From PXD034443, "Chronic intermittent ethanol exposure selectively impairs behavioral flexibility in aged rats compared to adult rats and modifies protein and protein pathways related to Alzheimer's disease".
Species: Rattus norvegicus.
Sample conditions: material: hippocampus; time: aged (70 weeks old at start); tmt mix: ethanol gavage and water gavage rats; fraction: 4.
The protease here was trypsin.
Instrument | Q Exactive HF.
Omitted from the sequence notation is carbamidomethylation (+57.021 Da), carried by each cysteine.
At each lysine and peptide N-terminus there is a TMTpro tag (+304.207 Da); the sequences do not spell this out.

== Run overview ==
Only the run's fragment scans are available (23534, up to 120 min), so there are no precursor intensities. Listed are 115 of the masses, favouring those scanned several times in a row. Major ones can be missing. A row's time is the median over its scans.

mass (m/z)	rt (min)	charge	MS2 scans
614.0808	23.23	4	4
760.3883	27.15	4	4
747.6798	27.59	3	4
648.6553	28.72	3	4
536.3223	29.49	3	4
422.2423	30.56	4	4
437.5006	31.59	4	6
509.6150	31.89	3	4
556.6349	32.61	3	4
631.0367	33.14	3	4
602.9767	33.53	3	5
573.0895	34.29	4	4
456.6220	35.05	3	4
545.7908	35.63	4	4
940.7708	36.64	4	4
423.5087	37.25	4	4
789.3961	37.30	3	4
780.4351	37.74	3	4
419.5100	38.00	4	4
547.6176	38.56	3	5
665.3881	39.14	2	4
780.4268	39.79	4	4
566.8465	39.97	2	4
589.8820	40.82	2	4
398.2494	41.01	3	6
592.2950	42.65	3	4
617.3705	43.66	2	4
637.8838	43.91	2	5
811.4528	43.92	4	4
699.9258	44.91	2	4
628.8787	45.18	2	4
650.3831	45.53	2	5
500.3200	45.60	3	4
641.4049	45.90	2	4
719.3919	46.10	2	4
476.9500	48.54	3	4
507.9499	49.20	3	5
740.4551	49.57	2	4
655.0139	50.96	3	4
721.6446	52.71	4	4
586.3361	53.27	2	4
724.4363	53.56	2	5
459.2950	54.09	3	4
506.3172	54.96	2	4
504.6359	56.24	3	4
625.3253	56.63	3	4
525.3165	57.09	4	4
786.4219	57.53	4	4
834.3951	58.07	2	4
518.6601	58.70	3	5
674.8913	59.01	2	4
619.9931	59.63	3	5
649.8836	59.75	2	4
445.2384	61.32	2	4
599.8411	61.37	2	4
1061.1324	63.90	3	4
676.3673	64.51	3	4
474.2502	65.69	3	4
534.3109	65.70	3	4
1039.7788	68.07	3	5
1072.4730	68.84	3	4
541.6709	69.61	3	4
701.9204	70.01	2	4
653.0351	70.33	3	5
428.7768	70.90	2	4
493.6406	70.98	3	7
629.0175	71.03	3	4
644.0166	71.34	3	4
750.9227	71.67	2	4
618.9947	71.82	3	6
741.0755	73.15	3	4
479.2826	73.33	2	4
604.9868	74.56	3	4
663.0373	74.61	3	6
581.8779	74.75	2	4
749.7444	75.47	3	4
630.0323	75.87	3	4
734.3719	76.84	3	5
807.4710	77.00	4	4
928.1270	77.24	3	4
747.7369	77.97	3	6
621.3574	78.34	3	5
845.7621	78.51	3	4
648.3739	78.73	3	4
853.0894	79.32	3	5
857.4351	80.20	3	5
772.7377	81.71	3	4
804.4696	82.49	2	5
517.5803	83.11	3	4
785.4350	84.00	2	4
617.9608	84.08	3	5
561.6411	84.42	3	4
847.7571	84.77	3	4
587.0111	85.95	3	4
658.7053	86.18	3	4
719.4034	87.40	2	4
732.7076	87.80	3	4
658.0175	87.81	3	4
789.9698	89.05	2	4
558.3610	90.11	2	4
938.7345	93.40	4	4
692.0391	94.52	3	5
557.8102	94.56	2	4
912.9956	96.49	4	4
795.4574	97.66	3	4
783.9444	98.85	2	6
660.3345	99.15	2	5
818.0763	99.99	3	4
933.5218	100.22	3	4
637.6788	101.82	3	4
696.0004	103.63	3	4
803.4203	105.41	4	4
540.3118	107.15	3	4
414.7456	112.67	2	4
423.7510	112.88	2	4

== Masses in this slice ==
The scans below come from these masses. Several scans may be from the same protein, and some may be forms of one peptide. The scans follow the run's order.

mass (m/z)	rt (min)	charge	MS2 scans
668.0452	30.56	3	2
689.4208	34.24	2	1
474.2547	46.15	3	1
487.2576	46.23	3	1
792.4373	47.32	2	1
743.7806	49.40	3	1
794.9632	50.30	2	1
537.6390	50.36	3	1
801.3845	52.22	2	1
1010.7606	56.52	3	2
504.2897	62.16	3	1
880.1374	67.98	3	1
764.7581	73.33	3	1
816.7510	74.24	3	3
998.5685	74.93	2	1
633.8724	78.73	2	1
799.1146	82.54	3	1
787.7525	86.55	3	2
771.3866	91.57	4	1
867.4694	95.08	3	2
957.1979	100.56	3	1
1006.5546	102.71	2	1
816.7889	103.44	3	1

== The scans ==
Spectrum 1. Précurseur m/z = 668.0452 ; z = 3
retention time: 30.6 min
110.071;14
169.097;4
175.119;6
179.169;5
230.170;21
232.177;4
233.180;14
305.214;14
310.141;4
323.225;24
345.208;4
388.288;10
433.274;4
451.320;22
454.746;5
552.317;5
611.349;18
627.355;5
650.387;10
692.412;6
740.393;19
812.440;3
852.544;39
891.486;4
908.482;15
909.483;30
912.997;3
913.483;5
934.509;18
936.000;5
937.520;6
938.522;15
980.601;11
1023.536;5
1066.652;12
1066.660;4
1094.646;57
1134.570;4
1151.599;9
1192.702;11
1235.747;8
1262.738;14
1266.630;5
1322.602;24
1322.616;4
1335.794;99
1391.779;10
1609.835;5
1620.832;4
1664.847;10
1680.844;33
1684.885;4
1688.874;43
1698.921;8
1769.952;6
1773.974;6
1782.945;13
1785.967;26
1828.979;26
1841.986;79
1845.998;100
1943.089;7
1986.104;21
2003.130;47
Fragment assignments: y1 (451.32), y2 (611.35), y3 (740.39), y5 (908.48), y5(2+) (454.75), b2 (852.54), b3 (980.60), b4 (1094.65), b6 (1262.74), b7 (1391.78), a4 (1066.65), tag ion (305.21)
Matches:
1) KDQNPAECK, probability 99%
From: Nucleosome assembly protein 1-like 1 (Nap1l1, Q9Z2G8)

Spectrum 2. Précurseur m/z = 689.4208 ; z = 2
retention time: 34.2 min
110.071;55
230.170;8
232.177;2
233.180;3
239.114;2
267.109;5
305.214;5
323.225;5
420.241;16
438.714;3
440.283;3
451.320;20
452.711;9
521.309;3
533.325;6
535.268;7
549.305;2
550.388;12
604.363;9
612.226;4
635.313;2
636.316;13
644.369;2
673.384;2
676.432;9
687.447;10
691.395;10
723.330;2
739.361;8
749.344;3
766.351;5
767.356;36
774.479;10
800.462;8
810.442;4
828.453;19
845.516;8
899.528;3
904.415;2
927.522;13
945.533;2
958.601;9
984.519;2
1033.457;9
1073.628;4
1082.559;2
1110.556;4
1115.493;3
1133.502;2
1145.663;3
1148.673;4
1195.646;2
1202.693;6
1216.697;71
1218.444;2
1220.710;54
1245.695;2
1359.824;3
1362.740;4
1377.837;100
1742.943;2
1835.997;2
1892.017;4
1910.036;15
Fragment assignments: y1 (451.32), y2 (550.39), y3 (687.45), y4 (774.48), y5 (845.52), y6 (958.60), b1 (420.24), b2 (533.33), b3 (604.36), b4 (691.40), b5 (828.45), b6 (927.52), b4-H2O (673.38), b5-H2O (810.44), a5 (800.46), a6 (899.53), p (1377.84), H immonium (110.07), tag ion (305.21)
Matches:
1) DIASHVK, probability 99%
From: Plexin-A4 (Plxna4, D3ZES7)

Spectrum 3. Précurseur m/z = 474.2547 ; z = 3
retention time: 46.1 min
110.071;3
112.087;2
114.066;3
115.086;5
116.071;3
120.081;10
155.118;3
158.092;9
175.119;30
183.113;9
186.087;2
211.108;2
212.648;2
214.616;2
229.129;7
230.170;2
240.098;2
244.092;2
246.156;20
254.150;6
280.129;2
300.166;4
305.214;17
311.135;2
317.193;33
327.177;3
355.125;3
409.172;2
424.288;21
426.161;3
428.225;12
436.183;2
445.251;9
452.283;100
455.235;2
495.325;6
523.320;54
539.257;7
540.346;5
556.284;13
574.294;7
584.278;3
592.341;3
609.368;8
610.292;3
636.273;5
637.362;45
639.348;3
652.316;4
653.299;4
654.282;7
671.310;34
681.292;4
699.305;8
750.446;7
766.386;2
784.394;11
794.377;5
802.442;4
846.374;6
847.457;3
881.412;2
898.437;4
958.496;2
Fragment assignments: y1 (175.12), y2 (246.16), y3 (317.19), y4 (445.25), y5 (574.29), y6 (671.31), y7 (784.39), y8 (898.44), b1 (452.28), b2 (523.32), b3 (637.36), b4 (750.45), b5 (847.46), y1-NH3 (158.09), y2-NH3 (229.13), y3-NH3 (300.17), y4-NH3 (428.23), y4-NH3(2+) (214.62), y5-H2O (556.28), y6-H2O (653.30), y6-NH3 (654.28), y7-H2O (766.39), y8-NH3 (881.41), b6-H2O (958.50), a1 (424.29), a2 (495.33), a3 (609.37), int LN(-17.03)-CO (183.11), int AN (186.09), int LN(-17.03) (211.11), int N(-17.03)EQ (355.13), int N(-17.03)EQA (426.16), R-NH3 immonium (112.09), F immonium (120.08), tag ion (305.21)
Matches:
1) FANLN(-17.03)EQAAR, probability 90%
From: Alpha-internexin (Ina, P23565)

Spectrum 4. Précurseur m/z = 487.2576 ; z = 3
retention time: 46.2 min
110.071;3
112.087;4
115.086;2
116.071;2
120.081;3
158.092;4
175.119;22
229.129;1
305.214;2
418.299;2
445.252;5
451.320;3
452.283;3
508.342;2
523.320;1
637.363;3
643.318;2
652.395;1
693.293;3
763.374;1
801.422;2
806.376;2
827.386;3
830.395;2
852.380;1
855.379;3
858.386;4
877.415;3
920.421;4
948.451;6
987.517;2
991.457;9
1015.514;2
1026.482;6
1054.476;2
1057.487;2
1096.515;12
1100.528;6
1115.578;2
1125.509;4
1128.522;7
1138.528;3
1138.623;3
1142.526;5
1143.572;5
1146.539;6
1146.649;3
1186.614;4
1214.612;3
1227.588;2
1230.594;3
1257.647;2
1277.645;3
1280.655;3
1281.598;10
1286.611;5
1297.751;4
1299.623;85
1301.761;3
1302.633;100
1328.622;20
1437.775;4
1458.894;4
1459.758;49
Fragment assignments: y1 (175.12), y4 (445.25), b1 (452.28), b2 (523.32), b3 (637.36), b6 (1015.51), b7 (1143.57), b8 (1214.61), y1-NH3 (158.09), y2-NH3 (229.13), y6-NH3 (693.29), y7-NH3 (806.38), y8-NH3 (920.42), y9-NH3 (991.46), a6 (987.52), a7 (1115.58), a8 (1186.61), p (1459.76), R-NH3 immonium (112.09), F immonium (120.08), tag ion (305.21)
Matches:
1) FANLNEQAAR, carrying a sodium ion in place of a proton (+21.982 Da) at an undetermined site, probability 40%
From: Alpha-internexin (Ina, P23565), if the peptide is right

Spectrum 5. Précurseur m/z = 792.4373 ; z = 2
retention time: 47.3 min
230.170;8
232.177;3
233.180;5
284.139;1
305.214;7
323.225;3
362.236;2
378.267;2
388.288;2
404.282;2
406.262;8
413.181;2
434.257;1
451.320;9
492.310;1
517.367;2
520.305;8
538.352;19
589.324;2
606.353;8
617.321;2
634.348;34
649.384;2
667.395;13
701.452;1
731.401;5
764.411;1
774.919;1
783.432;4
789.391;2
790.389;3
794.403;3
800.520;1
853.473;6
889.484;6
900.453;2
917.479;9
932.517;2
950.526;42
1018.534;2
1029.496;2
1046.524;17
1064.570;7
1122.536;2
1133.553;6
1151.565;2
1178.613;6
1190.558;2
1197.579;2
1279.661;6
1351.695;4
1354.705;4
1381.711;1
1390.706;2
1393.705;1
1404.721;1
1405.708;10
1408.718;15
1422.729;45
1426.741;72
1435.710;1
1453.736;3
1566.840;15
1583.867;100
Fragment assignments: y1 (451.32), y2 (538.35), y3 (667.40), y4 (853.47), y5 (950.53), y6 (1064.57), y7 (1178.61), b1 (406.26), b2 (520.31), b3 (634.35), b4 (731.40), b5 (917.48), b6 (1046.52), b7 (1133.55), y3-H2O (649.38), y5-H2O (932.52), b3-NH3 (617.32), b5-NH3 (900.45), b6-NH3 (1029.50), a1 (378.27), a2 (492.31), a3 (606.35), a5 (889.48), p-H2O(2+) (783.43), p (1583.87), int PWE (413.18), tag ion (305.21)
Matches:
1) TNNPWESK, probability 99%
From: ATP synthase F(0) complex subunit 8 (Mt-atp8, P11608)

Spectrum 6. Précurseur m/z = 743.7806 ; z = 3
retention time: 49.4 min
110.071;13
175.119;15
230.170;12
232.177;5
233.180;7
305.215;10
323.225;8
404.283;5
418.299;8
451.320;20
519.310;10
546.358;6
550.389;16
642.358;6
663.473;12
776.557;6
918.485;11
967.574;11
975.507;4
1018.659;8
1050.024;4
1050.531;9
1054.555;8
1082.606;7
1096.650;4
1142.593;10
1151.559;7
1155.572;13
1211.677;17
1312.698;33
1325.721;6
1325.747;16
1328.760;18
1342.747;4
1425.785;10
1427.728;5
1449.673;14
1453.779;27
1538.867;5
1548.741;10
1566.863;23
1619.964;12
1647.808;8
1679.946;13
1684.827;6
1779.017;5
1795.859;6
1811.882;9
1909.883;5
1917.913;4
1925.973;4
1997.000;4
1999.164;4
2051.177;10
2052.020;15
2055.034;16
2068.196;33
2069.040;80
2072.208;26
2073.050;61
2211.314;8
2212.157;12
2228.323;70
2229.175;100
Fragment assignments: y1 (451.32), y2 (550.39), y3 (663.47), y4 (776.56), y6 (1018.66), b4 (1096.65), b5 (1211.68), b6 (1325.72), b7 (1453.78), b8 (1566.86), b9 (1679.95), b10 (1779.02), a7 (1425.79), a8 (1538.87), tag ion (305.22)
Matches:
1) TKEEDNQLIVK, probability 99%
From: CD82 antigen (Cd82, O70352)

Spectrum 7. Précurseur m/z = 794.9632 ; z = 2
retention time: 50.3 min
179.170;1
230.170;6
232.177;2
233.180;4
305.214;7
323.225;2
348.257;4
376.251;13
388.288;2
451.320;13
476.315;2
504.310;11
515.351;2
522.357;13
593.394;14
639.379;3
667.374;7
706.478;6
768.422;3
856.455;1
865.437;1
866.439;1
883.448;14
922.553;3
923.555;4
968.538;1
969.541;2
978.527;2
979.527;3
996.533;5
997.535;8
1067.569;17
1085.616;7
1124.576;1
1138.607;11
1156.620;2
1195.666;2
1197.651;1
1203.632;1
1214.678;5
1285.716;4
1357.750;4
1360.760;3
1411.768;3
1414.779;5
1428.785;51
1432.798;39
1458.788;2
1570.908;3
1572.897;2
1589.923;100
Fragment assignments: y1 (451.32), y2 (522.36), y3 (593.39), y4 (706.48), y6 (922.55), y7 (1085.62), b1 (376.25), b2 (504.31), b3 (667.37), b5 (883.45), b6 (996.53), b7 (1067.57), b8 (1138.61), y8-H2O (1195.67), b5-H2O (865.44), b6-H2O (978.53), a1 (348.26), a2 (476.32), a3 (639.38), a6 (968.54), tag ion (305.21)
Matches:
1) AQYESLAAK, probability 99%
From: Alpha-internexin (Ina, P23565)

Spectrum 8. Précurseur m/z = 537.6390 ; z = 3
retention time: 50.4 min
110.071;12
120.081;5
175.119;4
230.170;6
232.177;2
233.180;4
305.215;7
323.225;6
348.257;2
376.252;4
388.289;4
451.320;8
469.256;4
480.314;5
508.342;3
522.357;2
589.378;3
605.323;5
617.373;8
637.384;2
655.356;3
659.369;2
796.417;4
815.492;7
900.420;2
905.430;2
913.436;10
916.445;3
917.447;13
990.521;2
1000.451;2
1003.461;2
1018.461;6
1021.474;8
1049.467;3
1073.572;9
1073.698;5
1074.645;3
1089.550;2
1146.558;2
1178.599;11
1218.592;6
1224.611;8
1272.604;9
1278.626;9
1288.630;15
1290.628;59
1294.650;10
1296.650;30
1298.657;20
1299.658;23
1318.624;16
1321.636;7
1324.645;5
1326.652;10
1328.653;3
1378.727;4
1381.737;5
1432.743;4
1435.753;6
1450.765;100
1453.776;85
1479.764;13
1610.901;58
Fragment assignments: no assignments
Matches: no peptide assigned

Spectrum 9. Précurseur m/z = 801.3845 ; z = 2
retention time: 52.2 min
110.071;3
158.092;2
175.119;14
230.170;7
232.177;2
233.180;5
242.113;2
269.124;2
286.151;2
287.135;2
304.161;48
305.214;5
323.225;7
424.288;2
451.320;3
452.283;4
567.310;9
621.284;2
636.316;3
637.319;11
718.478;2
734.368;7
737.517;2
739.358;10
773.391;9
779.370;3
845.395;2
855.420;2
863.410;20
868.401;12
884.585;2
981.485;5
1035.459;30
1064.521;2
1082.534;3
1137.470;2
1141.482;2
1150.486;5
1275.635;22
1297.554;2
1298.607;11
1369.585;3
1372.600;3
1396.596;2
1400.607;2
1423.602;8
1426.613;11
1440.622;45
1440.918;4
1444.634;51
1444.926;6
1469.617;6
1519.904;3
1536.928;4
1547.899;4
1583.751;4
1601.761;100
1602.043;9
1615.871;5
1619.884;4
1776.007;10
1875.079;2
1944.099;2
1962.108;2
Fragment assignments: y1 (175.12), y2 (304.16), y5 (621.28), y6 (734.37), y7 (863.41), y9 (1035.46), y10 (1150.49), b1 (452.28), b2 (567.31), b4 (739.36), b5 (868.40), b6 (981.49), b7 (1082.53), b9 (1298.61), y1-NH3 (158.09), y2-H2O (286.15), y2-NH3 (287.14), y7-H2O (845.40), b7-H2O (1064.52), a1 (424.29), p (1601.76), tag ion (305.21)
Matches:
1) FDGDELTTDER, probability 99%
From: Zinc finger ZZ-type and EF-hand domain containing 1 (Zzef1, D3ZG78)

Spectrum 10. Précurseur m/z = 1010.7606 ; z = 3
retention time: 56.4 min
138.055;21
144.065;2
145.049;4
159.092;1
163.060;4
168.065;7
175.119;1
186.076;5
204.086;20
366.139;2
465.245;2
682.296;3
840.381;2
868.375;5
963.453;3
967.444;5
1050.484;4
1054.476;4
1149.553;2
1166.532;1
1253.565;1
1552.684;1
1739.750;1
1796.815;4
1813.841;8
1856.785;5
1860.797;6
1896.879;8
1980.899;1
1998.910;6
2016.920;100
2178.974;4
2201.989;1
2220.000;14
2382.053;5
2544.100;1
Fragment assignments: y1 (175.12), b1 (465.25), b3 (682.30), b4 (868.38), b5 (967.44), b6 (1054.48), a4 (840.38), ox HexNAc fragment (138.06), ox HexNAc fragment (144.07), ox HexNAc-2H2O (168.07), ox HexNAc-H2O (186.08), ox HexNAc (204.09), ox HexHexNAc (366.14), Y0 (1813.84), Y1 (2016.92), Y2 (2220.00), Y3 (2382.05), Y4 (2544.10), W immonium (159.09)
Matches:
1) CCGWVSPSN(+1216.42)WTR, probability 90%
From: CD82 antigen (Cd82, O70352)

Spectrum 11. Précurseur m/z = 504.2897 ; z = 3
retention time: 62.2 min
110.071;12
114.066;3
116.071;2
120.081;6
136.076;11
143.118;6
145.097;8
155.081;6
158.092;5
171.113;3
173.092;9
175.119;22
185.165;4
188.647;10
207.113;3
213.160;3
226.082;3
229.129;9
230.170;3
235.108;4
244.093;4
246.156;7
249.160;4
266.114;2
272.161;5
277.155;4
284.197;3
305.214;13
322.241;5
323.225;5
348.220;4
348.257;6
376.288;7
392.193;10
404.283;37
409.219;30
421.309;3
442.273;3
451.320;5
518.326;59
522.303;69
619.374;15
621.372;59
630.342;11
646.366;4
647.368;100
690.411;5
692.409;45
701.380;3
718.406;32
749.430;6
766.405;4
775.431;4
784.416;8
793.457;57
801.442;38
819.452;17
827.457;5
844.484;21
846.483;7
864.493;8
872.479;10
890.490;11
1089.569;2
Fragment assignments: y1 (175.12), y2 (246.16), y3 (409.22), y4 (522.30), y5 (621.37), y6 (692.41), y7 (793.46), y8 (864.49), b1 (404.28), b2 (518.33), b3 (647.37), b4 (718.41), b5 (819.45), b6 (890.49), y1-NH3 (158.09), y2-NH3 (229.13), y3-NH3 (392.19), y8-H2O (846.48), y10-H2O (1089.57), b3-NH3 (630.34), b4-NH3 (701.38), b5-H2O (801.44), b6-H2O (872.48), a1 (376.29), a3 (619.37), a4 (690.41), int AV-CO (143.12), int AT-CO (145.10), int AT-H2O (155.08), int AV (171.11), int AT (173.09), int VL-CO (185.17), int YA-CO (207.11), int VL (213.16), int NE-H2O (226.08), int YA (235.11), int NE (244.09), int LY-CO (249.16), int TAV (272.16), int LY (277.16), int AVL (284.20), Y immonium (136.08), tag ion (305.21)
Matches:
1) VNEATAVLYAR, probability 99%
From: Zinc finger ZZ-type and EF-hand domain containing 1 (Zzef1, D3ZG78)

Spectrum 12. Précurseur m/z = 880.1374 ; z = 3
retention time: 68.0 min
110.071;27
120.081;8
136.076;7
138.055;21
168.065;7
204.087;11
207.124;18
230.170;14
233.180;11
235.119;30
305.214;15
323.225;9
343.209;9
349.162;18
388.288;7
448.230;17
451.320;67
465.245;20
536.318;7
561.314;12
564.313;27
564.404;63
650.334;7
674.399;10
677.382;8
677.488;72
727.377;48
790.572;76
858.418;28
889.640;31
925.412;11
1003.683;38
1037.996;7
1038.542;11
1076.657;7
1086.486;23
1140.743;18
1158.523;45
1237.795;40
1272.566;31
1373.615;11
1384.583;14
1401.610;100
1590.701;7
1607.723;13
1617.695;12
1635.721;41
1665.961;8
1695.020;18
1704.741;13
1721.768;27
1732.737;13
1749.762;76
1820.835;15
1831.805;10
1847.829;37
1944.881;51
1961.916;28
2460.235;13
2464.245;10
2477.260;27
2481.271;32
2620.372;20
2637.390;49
Fragment assignments: y1 (451.32), y2 (564.40), y3 (677.49), y4 (790.57), y5 (889.64), y6 (1003.68), y7 (1140.74), y8 (1237.80), y12 (1665.96), b1 (465.25), b2 (564.31), b3 (727.38), b4 (858.42), b7 (1158.52), b8 (1272.57), b9 (1401.61), b11 (1635.72), b12 (1749.76), b14 (1961.92), b15(2+) (1038.00), b9-NH3 (1384.58), b12-NH3 (1732.74), b13-NH3 (1831.81), b14-NH3 (1944.88), a2 (536.32), a9 (1373.62), a11 (1607.72), a12 (1721.77), int PH-CO (207.12), int PH (235.12), int PHN (349.16), int PHNV (448.23), int PHNVI (561.31), int PHNVII (674.40), H immonium (110.07), Y immonium (136.08), tag ion (305.21)
Matches:
1) CVYMDNANEPHNVIILK, probability 99%
From: Zinc finger ZZ-type and EF-hand domain containing 1 (Zzef1, D3ZG78)

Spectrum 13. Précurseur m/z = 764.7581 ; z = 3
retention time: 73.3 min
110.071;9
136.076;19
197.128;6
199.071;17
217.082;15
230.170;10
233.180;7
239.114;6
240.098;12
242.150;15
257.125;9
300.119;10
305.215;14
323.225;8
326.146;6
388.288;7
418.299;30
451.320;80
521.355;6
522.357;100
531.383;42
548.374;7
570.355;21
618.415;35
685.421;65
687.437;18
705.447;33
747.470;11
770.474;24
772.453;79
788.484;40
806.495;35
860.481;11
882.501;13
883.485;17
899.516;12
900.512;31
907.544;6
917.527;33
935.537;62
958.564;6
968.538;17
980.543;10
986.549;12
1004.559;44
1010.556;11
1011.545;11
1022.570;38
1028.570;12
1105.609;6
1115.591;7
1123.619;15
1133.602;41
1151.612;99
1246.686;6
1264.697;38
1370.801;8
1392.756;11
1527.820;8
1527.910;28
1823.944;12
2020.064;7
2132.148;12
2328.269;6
Fragment assignments: y1 (451.32), y2 (522.36), y3 (685.42), y4 (772.45), y5 (900.51), y6 (1028.57), b1 (418.30), b2 (531.38), b3 (618.42), b4 (705.45), b5 (806.50), b6 (935.54), b7 (1022.57), b8 (1151.61), b9 (1264.70), b10 (1392.76), y5-H2O (882.50), y5-NH3 (883.49), y6-H2O (1010.56), y6-NH3 (1011.55), b4-H2O (687.44), b5-H2O (788.48), b6-H2O (917.53), b7-H2O (1004.56), b8-H2O (1133.60), b9-H2O (1246.69), b14-H2O (1823.94), a6 (907.54), a8 (1123.62), int ES-H2O (199.07), int ES (217.08), int LQ (242.15), int QQ (257.13), Y immonium (136.08), tag ion (305.22)
Matches:
1) LISSTESELQQSYAK, probability 99%
From: Zinc finger ZZ-type and EF-hand domain containing 1 (Zzef1, D3ZG78)

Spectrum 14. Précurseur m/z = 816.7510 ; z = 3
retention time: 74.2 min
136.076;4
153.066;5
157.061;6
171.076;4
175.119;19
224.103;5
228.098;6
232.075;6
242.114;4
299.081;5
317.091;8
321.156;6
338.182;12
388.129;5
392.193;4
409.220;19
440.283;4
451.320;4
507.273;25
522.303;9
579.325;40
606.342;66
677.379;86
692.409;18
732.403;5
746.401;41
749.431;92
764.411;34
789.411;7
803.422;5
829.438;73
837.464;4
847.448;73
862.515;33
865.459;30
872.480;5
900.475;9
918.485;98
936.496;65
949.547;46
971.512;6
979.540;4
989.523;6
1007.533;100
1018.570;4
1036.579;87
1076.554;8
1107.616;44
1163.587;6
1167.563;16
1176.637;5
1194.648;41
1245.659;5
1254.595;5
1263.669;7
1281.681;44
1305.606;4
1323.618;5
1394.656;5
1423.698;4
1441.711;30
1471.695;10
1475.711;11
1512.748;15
Fragment assignments: y1 (175.12), y2 (338.18), y3 (409.22), y4 (522.30), y5 (579.33), y6 (692.41), y7 (749.43), y8 (862.52), y9 (949.55), y10 (1036.58), y11 (1107.62), y12 (1194.65), y13 (1281.68), y14 (1441.71), y15 (1512.75), b2 (507.27), b3 (606.34), b4 (677.38), b5 (764.41), b6 (865.46), b7 (936.50), b8 (1007.53), b9 (1167.56), b10 (1254.60), y2-NH3 (321.16), y3-NH3 (392.19), y7-NH3 (732.40), y10-H2O (1018.57), y12-H2O (1176.64), y13-H2O (1263.67), y14-H2O (1423.70), b5-H2O (746.40), b6-H2O (847.45), b7-H2O (918.49), b8-H2O (989.52), b11-H2O (1323.62), b12-H2O (1394.66), a6 (837.46), a8 (979.54), int AC (232.08), Y immonium (136.08)
Matches:
1) SN(+0.98)VASTAACSSASSLGLGLAYR, probability 98%
From: Alpha-internexin (Ina, P23565)

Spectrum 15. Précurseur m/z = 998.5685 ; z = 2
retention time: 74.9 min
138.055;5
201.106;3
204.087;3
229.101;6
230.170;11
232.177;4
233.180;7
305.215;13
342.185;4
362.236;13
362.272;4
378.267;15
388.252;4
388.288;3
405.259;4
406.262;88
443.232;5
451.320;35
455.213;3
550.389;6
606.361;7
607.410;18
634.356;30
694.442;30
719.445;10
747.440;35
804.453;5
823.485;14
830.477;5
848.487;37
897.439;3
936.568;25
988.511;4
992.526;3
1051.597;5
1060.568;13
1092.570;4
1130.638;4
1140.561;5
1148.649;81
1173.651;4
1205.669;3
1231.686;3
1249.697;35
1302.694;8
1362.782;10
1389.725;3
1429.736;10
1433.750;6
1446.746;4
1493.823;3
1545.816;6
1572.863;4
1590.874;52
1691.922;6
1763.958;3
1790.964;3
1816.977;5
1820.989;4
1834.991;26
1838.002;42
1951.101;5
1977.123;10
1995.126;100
Fragment assignments: y1 (451.32), y2 (550.39), y3 (607.41), y4 (694.44), y5 (823.49), y6 (936.57), y7 (1051.60), y8 (1148.65), y9 (1249.70), y10 (1362.78), y11 (1493.82), y12 (1590.87), b1 (406.26), b3 (634.36), b4 (747.44), b5 (848.49), b7 (1060.57), b8 (1173.65), b9 (1302.69), b10 (1389.73), b11 (1446.75), b12 (1545.82), y8-H2O (1130.64), y9-H2O (1231.69), y12-H2O (1572.86), b5-H2O (830.48), a1 (378.27), a3 (606.36), a4 (719.45), int PM-CO (201.11), int PM (229.10), int PMI (342.19), int PMIT (443.23), int PDLE (455.21), tag ion (305.22)
Matches:
1) TPMITPDLESGVK, probability 99%
From: Plexin-A4 (Plxna4, D3ZES7)

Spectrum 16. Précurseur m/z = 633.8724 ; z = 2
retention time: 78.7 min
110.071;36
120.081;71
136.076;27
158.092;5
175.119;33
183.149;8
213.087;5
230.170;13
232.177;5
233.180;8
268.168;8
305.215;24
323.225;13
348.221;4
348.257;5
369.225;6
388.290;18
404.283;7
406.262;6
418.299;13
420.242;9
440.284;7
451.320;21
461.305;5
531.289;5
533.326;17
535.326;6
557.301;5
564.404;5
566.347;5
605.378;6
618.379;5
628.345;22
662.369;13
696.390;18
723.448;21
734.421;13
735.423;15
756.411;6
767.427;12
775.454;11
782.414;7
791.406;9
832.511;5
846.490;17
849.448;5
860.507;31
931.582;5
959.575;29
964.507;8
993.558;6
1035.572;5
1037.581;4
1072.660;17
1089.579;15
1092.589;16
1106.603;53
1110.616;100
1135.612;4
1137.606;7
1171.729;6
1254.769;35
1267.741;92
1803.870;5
Fragment assignments: y1 (175.12), y5 (605.38), y6 (734.42), y7 (849.45), b1 (418.30), b2 (533.33), b3 (662.37), b4 (775.45), b5 (846.49), b6 (993.56), y1-NH3 (158.09), F immonium (120.08), tag ion (305.22)
Matches:
1) LDELAFVR, probability 99%
From: Alpha-internexin (Ina, P23565)

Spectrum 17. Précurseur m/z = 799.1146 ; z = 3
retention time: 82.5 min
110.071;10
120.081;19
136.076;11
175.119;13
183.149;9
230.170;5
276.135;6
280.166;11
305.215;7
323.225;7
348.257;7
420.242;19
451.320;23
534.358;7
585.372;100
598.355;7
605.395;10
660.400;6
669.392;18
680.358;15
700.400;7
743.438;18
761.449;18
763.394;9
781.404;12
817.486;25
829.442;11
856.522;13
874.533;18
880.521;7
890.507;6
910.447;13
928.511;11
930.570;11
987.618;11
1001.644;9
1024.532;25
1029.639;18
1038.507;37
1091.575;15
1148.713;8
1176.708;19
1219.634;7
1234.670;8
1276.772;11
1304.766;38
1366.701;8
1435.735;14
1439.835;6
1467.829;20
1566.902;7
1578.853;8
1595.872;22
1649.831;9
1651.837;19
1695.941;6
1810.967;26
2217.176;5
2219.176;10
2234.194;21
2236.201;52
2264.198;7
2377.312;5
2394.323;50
Fragment assignments: y1 (175.12), y5 (585.37), y6 (700.40), y7 (829.44), y8 (928.51), y9 (1091.58), y10 (1219.63), y11 (1366.70), y13 (1578.85), b4 (817.49), b5 (930.57), b6 (1029.64), b7 (1176.71), b8 (1304.77), b9 (1467.83), b10 (1566.90), b11 (1695.94), b12 (1810.97), a6 (1001.64), a7 (1148.71), a8 (1276.77), a9 (1439.84), F immonium (120.08), Y immonium (136.08), tag ion (305.22)
Matches:
1) IRQDLVFQYVEDPTIVR, probability 99%
From: Plexin-A4 (Plxna4, D3ZES7)
Probably co-isolated: QQVTILATPLPEESMK, charge 3, m/z 798.46; its peaks: y1 (451.32), b3 (660.40), y3 (669.39), b4 (761.45), b5 (874.53), b6 (987.62), y6 (1024.53), y8 (1234.67)

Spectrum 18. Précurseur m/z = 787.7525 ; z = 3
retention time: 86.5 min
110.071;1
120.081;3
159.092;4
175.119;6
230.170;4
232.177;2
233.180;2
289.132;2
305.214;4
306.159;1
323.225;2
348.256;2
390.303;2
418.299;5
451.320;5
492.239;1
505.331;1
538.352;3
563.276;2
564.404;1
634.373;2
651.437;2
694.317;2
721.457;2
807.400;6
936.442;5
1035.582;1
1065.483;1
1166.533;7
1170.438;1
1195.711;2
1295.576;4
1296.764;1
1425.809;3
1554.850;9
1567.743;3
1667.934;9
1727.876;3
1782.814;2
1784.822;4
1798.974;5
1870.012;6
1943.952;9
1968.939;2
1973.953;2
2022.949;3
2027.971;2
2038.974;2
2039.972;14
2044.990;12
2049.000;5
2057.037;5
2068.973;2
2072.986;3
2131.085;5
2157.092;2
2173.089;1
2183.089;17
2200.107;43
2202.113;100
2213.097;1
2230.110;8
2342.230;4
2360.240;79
Fragment assignments: y1 (175.12), y2 (306.16), y3 (492.24), y4 (563.28), y5 (694.32), y6 (807.40), y7 (936.44), y8 (1065.48), y9 (1166.53), y10 (1295.58), y11 (1727.88), y13 (1943.95), b1 (418.30), b2 (505.33), b3 (634.37), b5 (1195.71), b6 (1296.76), b7 (1425.81), b8 (1554.85), b9 (1667.93), b10 (1798.97), b11 (1870.01), y2-NH3 (289.13), a1 (390.30), W immonium (159.09), tag ion (305.21)
Matches:
1) LSEKETEELMAWMR, probability 99%
From: Heat shock protein 75 kDa, mitochondrial (Trap1, Q5XHZ0)

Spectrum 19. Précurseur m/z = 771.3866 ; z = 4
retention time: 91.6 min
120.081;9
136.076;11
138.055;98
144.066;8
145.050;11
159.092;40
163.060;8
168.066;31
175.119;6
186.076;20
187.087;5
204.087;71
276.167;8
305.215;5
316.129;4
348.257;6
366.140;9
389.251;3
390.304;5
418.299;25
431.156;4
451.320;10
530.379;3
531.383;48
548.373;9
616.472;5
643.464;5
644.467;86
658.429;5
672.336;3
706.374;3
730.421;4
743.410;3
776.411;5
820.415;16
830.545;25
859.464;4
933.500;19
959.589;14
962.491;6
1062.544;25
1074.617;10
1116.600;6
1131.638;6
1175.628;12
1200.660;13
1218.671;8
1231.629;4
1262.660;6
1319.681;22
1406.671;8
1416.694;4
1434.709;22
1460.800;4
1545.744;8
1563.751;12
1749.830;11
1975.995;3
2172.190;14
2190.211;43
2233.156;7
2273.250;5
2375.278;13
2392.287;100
Fragment assignments: no assignments
Matches: no confident match

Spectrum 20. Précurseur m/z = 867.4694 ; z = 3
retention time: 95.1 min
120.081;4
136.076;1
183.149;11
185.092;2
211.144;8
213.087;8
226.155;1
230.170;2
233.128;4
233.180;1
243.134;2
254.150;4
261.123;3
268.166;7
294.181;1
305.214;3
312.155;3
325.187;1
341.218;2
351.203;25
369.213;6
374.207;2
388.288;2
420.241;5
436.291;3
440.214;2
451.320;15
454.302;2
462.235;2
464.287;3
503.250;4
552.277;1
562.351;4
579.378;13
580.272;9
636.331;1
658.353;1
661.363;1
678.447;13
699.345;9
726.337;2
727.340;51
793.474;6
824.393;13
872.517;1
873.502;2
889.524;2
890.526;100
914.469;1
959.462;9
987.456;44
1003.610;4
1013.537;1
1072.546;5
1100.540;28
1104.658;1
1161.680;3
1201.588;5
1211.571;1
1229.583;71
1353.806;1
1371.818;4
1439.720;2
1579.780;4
Fragment assignments: y1 (451.32), y2 (579.38), y3 (678.45), y4 (793.47), y5 (890.53), y6 (1003.61), y7 (1104.66), y8 (1161.68), y10 (1371.82), b1 (420.24), b2 (580.27), b3 (727.34), b4 (824.39), b5 (987.46), b6 (1100.54), b7 (1229.58), b9 (1439.72), y2-NH3 (562.35), y5-H2O (872.52), y5-NH3 (873.50), y10-H2O (1353.81), b7-H2O (1211.57), b11-H2O (1579.78), a2 (552.28), a3 (699.35), a5 (959.46), a6 (1072.55), a7 (1201.59), int PL-CO (183.15), int PD-CO (185.09), int PL (211.14), int PD (213.09), int PY-CO (233.13), int LE (243.13), int PY (261.12), int PLG (268.17), int PDV (312.16), int PLGT (369.21), int PYL (374.21), int PDVQ (440.21), int PYLE (503.25), F immonium (120.08), Y immonium (136.08), tag ion (305.21)
Matches:
1) DCFPYLEPLGTIPDVQK, probability 99%
From: Inactive phospholipase C-like protein 1 (Plcl1, Q62688)

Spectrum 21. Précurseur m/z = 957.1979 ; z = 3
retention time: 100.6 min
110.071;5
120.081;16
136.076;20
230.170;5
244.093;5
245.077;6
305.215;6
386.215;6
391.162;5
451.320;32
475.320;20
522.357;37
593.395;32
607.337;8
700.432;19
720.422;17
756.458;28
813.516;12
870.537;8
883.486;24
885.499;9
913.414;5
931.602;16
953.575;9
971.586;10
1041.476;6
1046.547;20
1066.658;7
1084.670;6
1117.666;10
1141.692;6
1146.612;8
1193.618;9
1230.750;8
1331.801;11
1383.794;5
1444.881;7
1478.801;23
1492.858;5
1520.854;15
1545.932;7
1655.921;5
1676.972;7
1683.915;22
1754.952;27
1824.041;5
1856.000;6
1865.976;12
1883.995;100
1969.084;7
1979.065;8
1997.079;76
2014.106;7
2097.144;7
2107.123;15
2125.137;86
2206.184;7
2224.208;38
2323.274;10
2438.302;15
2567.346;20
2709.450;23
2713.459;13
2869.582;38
Fragment assignments: y3 (386.22), y5 (931.60), y7 (1117.67), y8 (1230.75), y9 (1331.80), y10 (1444.88), y11 (1545.93), y12 (1676.97), y13 (1824.04), b3 (607.34), b4 (720.42), b5 (883.49), b6 (1046.55), b7 (1193.62), y14-H2O (1969.08), p (2869.58), F immonium (120.08), Y immonium (136.08), tag ion (305.22)
Matches:
1) SSQLYYFMTLTLADLKPNR, probability 99%
From: Plexin-A4 (Plxna4, D3ZES7)

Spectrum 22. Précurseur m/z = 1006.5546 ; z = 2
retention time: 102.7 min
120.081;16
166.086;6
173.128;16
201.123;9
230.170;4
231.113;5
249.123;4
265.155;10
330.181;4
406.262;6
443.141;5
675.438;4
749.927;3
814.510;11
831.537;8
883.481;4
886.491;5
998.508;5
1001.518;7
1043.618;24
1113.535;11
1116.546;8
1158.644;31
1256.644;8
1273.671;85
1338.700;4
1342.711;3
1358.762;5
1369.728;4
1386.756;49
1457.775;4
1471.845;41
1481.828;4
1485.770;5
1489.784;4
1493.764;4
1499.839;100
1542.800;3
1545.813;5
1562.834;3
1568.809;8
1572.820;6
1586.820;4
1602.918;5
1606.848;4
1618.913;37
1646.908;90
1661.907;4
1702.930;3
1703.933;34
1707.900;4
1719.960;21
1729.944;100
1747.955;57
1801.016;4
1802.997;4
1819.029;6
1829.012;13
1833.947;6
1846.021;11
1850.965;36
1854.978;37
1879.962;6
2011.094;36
Fragment assignments: y1 (166.09), y2 (265.16), y13 (1493.76), y14 (1606.85), b1 (406.26), b4 (675.44), b5 (831.54), b7 (1043.62), b8 (1158.64), b9 (1273.67), b10 (1386.76), b11 (1499.84), b12 (1646.91), b13 (1747.96), b5-NH3 (814.51), b9-NH3 (1256.64), b10-NH3 (1369.73), b11-H2O (1481.83), b13-H2O (1729.94), b14-H2O (1829.01), a10 (1358.76), a11 (1471.85), a12 (1618.91), a13 (1719.96), int TV-CO (173.13), int TV (201.12), int FT-H2O (231.11), int FT (249.12), int PDDD (443.14), F immonium (120.08)
Matches:
1) TLGVRPDDDLLFTVF, probability 99%
From: Plexin-A4 (Plxna4, D3ZES7)

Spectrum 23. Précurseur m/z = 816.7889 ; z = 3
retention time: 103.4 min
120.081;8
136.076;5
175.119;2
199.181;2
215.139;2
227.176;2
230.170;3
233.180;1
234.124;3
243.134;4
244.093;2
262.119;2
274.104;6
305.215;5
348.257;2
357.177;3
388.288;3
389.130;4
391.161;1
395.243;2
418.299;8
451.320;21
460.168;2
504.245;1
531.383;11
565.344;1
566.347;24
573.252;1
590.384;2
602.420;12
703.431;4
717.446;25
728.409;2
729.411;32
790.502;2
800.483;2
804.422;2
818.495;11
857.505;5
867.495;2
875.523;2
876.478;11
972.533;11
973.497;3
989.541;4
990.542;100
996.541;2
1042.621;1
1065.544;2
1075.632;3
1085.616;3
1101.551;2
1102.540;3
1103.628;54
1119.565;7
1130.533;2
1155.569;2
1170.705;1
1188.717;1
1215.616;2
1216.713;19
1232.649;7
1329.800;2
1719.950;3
Fragment assignments: y1 (451.32), y2 (566.35), y3 (729.41), y4 (876.48), y6 (1119.57), y7 (1232.65), b1 (418.30), b2 (531.38), b3 (602.42), b4 (717.45), b5 (818.50), b6 (875.52), b7 (990.54), b8 (1103.63), b9 (1216.71), b10 (1329.80), b13 (1719.95), y5-NH3 (973.50), y6-H2O (1101.55), y6-NH3 (1102.54), y7-NH3 (1215.62), b5-H2O (800.48), b6-H2O (857.51), b7-H2O (972.53), b8-H2O (1085.62), a5 (790.50), a8 (1075.63), a9 (1188.72), int LI-CO (199.18), int LE-CO (215.14), int LI (227.18), int NF-CO (234.12), int LE (243.13), int EN (244.09), int NF (262.12), int DTG (274.10), int LEN (357.18), int DTGD (389.13), int ENF (391.16), int LENF (504.25), F immonium (120.08), Y immonium (136.08), tag ion (305.22)
Matches:
1) LLADTGDLILENFYDK, probability 99%
From: Calmegin (Clgn, D3ZFS2)

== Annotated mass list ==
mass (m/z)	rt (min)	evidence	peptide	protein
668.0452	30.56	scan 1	KDQNPAECK	Nap1l1
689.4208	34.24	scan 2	DIASHVK	Plxna4
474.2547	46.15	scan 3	FANLN(-17.03)EQAAR	Ina
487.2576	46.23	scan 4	FANLNEQAAR + a sodium ion in place of a proton (+21.982 Da) (site open) (only a guess)	Ina, if the peptide is right
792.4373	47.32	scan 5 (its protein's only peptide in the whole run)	TNNPWESK	Mt-atp8 (rests on one peptide)
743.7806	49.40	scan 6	TKEEDNQLIVK	Cd82
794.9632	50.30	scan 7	AQYESLAAK	Ina
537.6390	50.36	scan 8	unlabelled	-
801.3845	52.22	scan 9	FDGDELTTDER	Zzef1
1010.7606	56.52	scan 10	CCGWVSPSN(+1216.42)WTR	Cd82
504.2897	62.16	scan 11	VNEATAVLYAR	Zzef1
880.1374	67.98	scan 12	CVYMDNANEPHNVIILK	Zzef1
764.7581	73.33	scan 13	LISSTESELQQSYAK	Zzef1
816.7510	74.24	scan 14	SN(+0.98)VASTAACSSASSLGLGLAYR	Ina
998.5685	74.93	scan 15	TPMITPDLESGVK	Plxna4
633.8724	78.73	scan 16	LDELAFVR	Ina
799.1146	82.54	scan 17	IRQDLVFQYVEDPTIVR	Plxna4
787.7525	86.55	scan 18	LSEKETEELMAWMR	Trap1
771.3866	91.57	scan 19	unlabelled	-
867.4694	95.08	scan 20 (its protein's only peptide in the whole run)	DCFPYLEPLGTIPDVQK	Plcl1 (rests on one peptide)
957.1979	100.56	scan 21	SSQLYYFMTLTLADLKPNR	Plxna4
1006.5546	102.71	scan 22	TLGVRPDDDLLFTVF	Plxna4
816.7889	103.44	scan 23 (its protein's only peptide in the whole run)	LLADTGDLILENFYDK	Clgn (rests on one peptide)

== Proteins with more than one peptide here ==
- Scans 2, 15, 17, 21 and 22: 5 peptides of Plexin-A4 (Plxna4, D3ZES7). These scans cover residues 324-338, 888-894, 944-962, 1027-1043 and 1637-1649 of its 1893 residues.
- Scans 3, 7, 14 and 16: 4 peptides of Alpha-internexin (Ina, P23565). These scans cover residues 46-67, 221-228, 270-278 and 291-300 of its 505 residues. Scan 4 may belong here too.
- Scans 6 and 10: 2 peptides of CD82 antigen (Cd82, O70352). These scans cover residues 149-160 and 179-189 of its 266 residues.
- Scans 9, 11, 12 and 13: 4 peptides of Zinc finger ZZ-type and EF-hand domain containing 1 (Zzef1, D3ZG78). These scans cover residues 2265-2281, 2507-2517, 2571-2585 and 2614-2624 of its 2965 residues.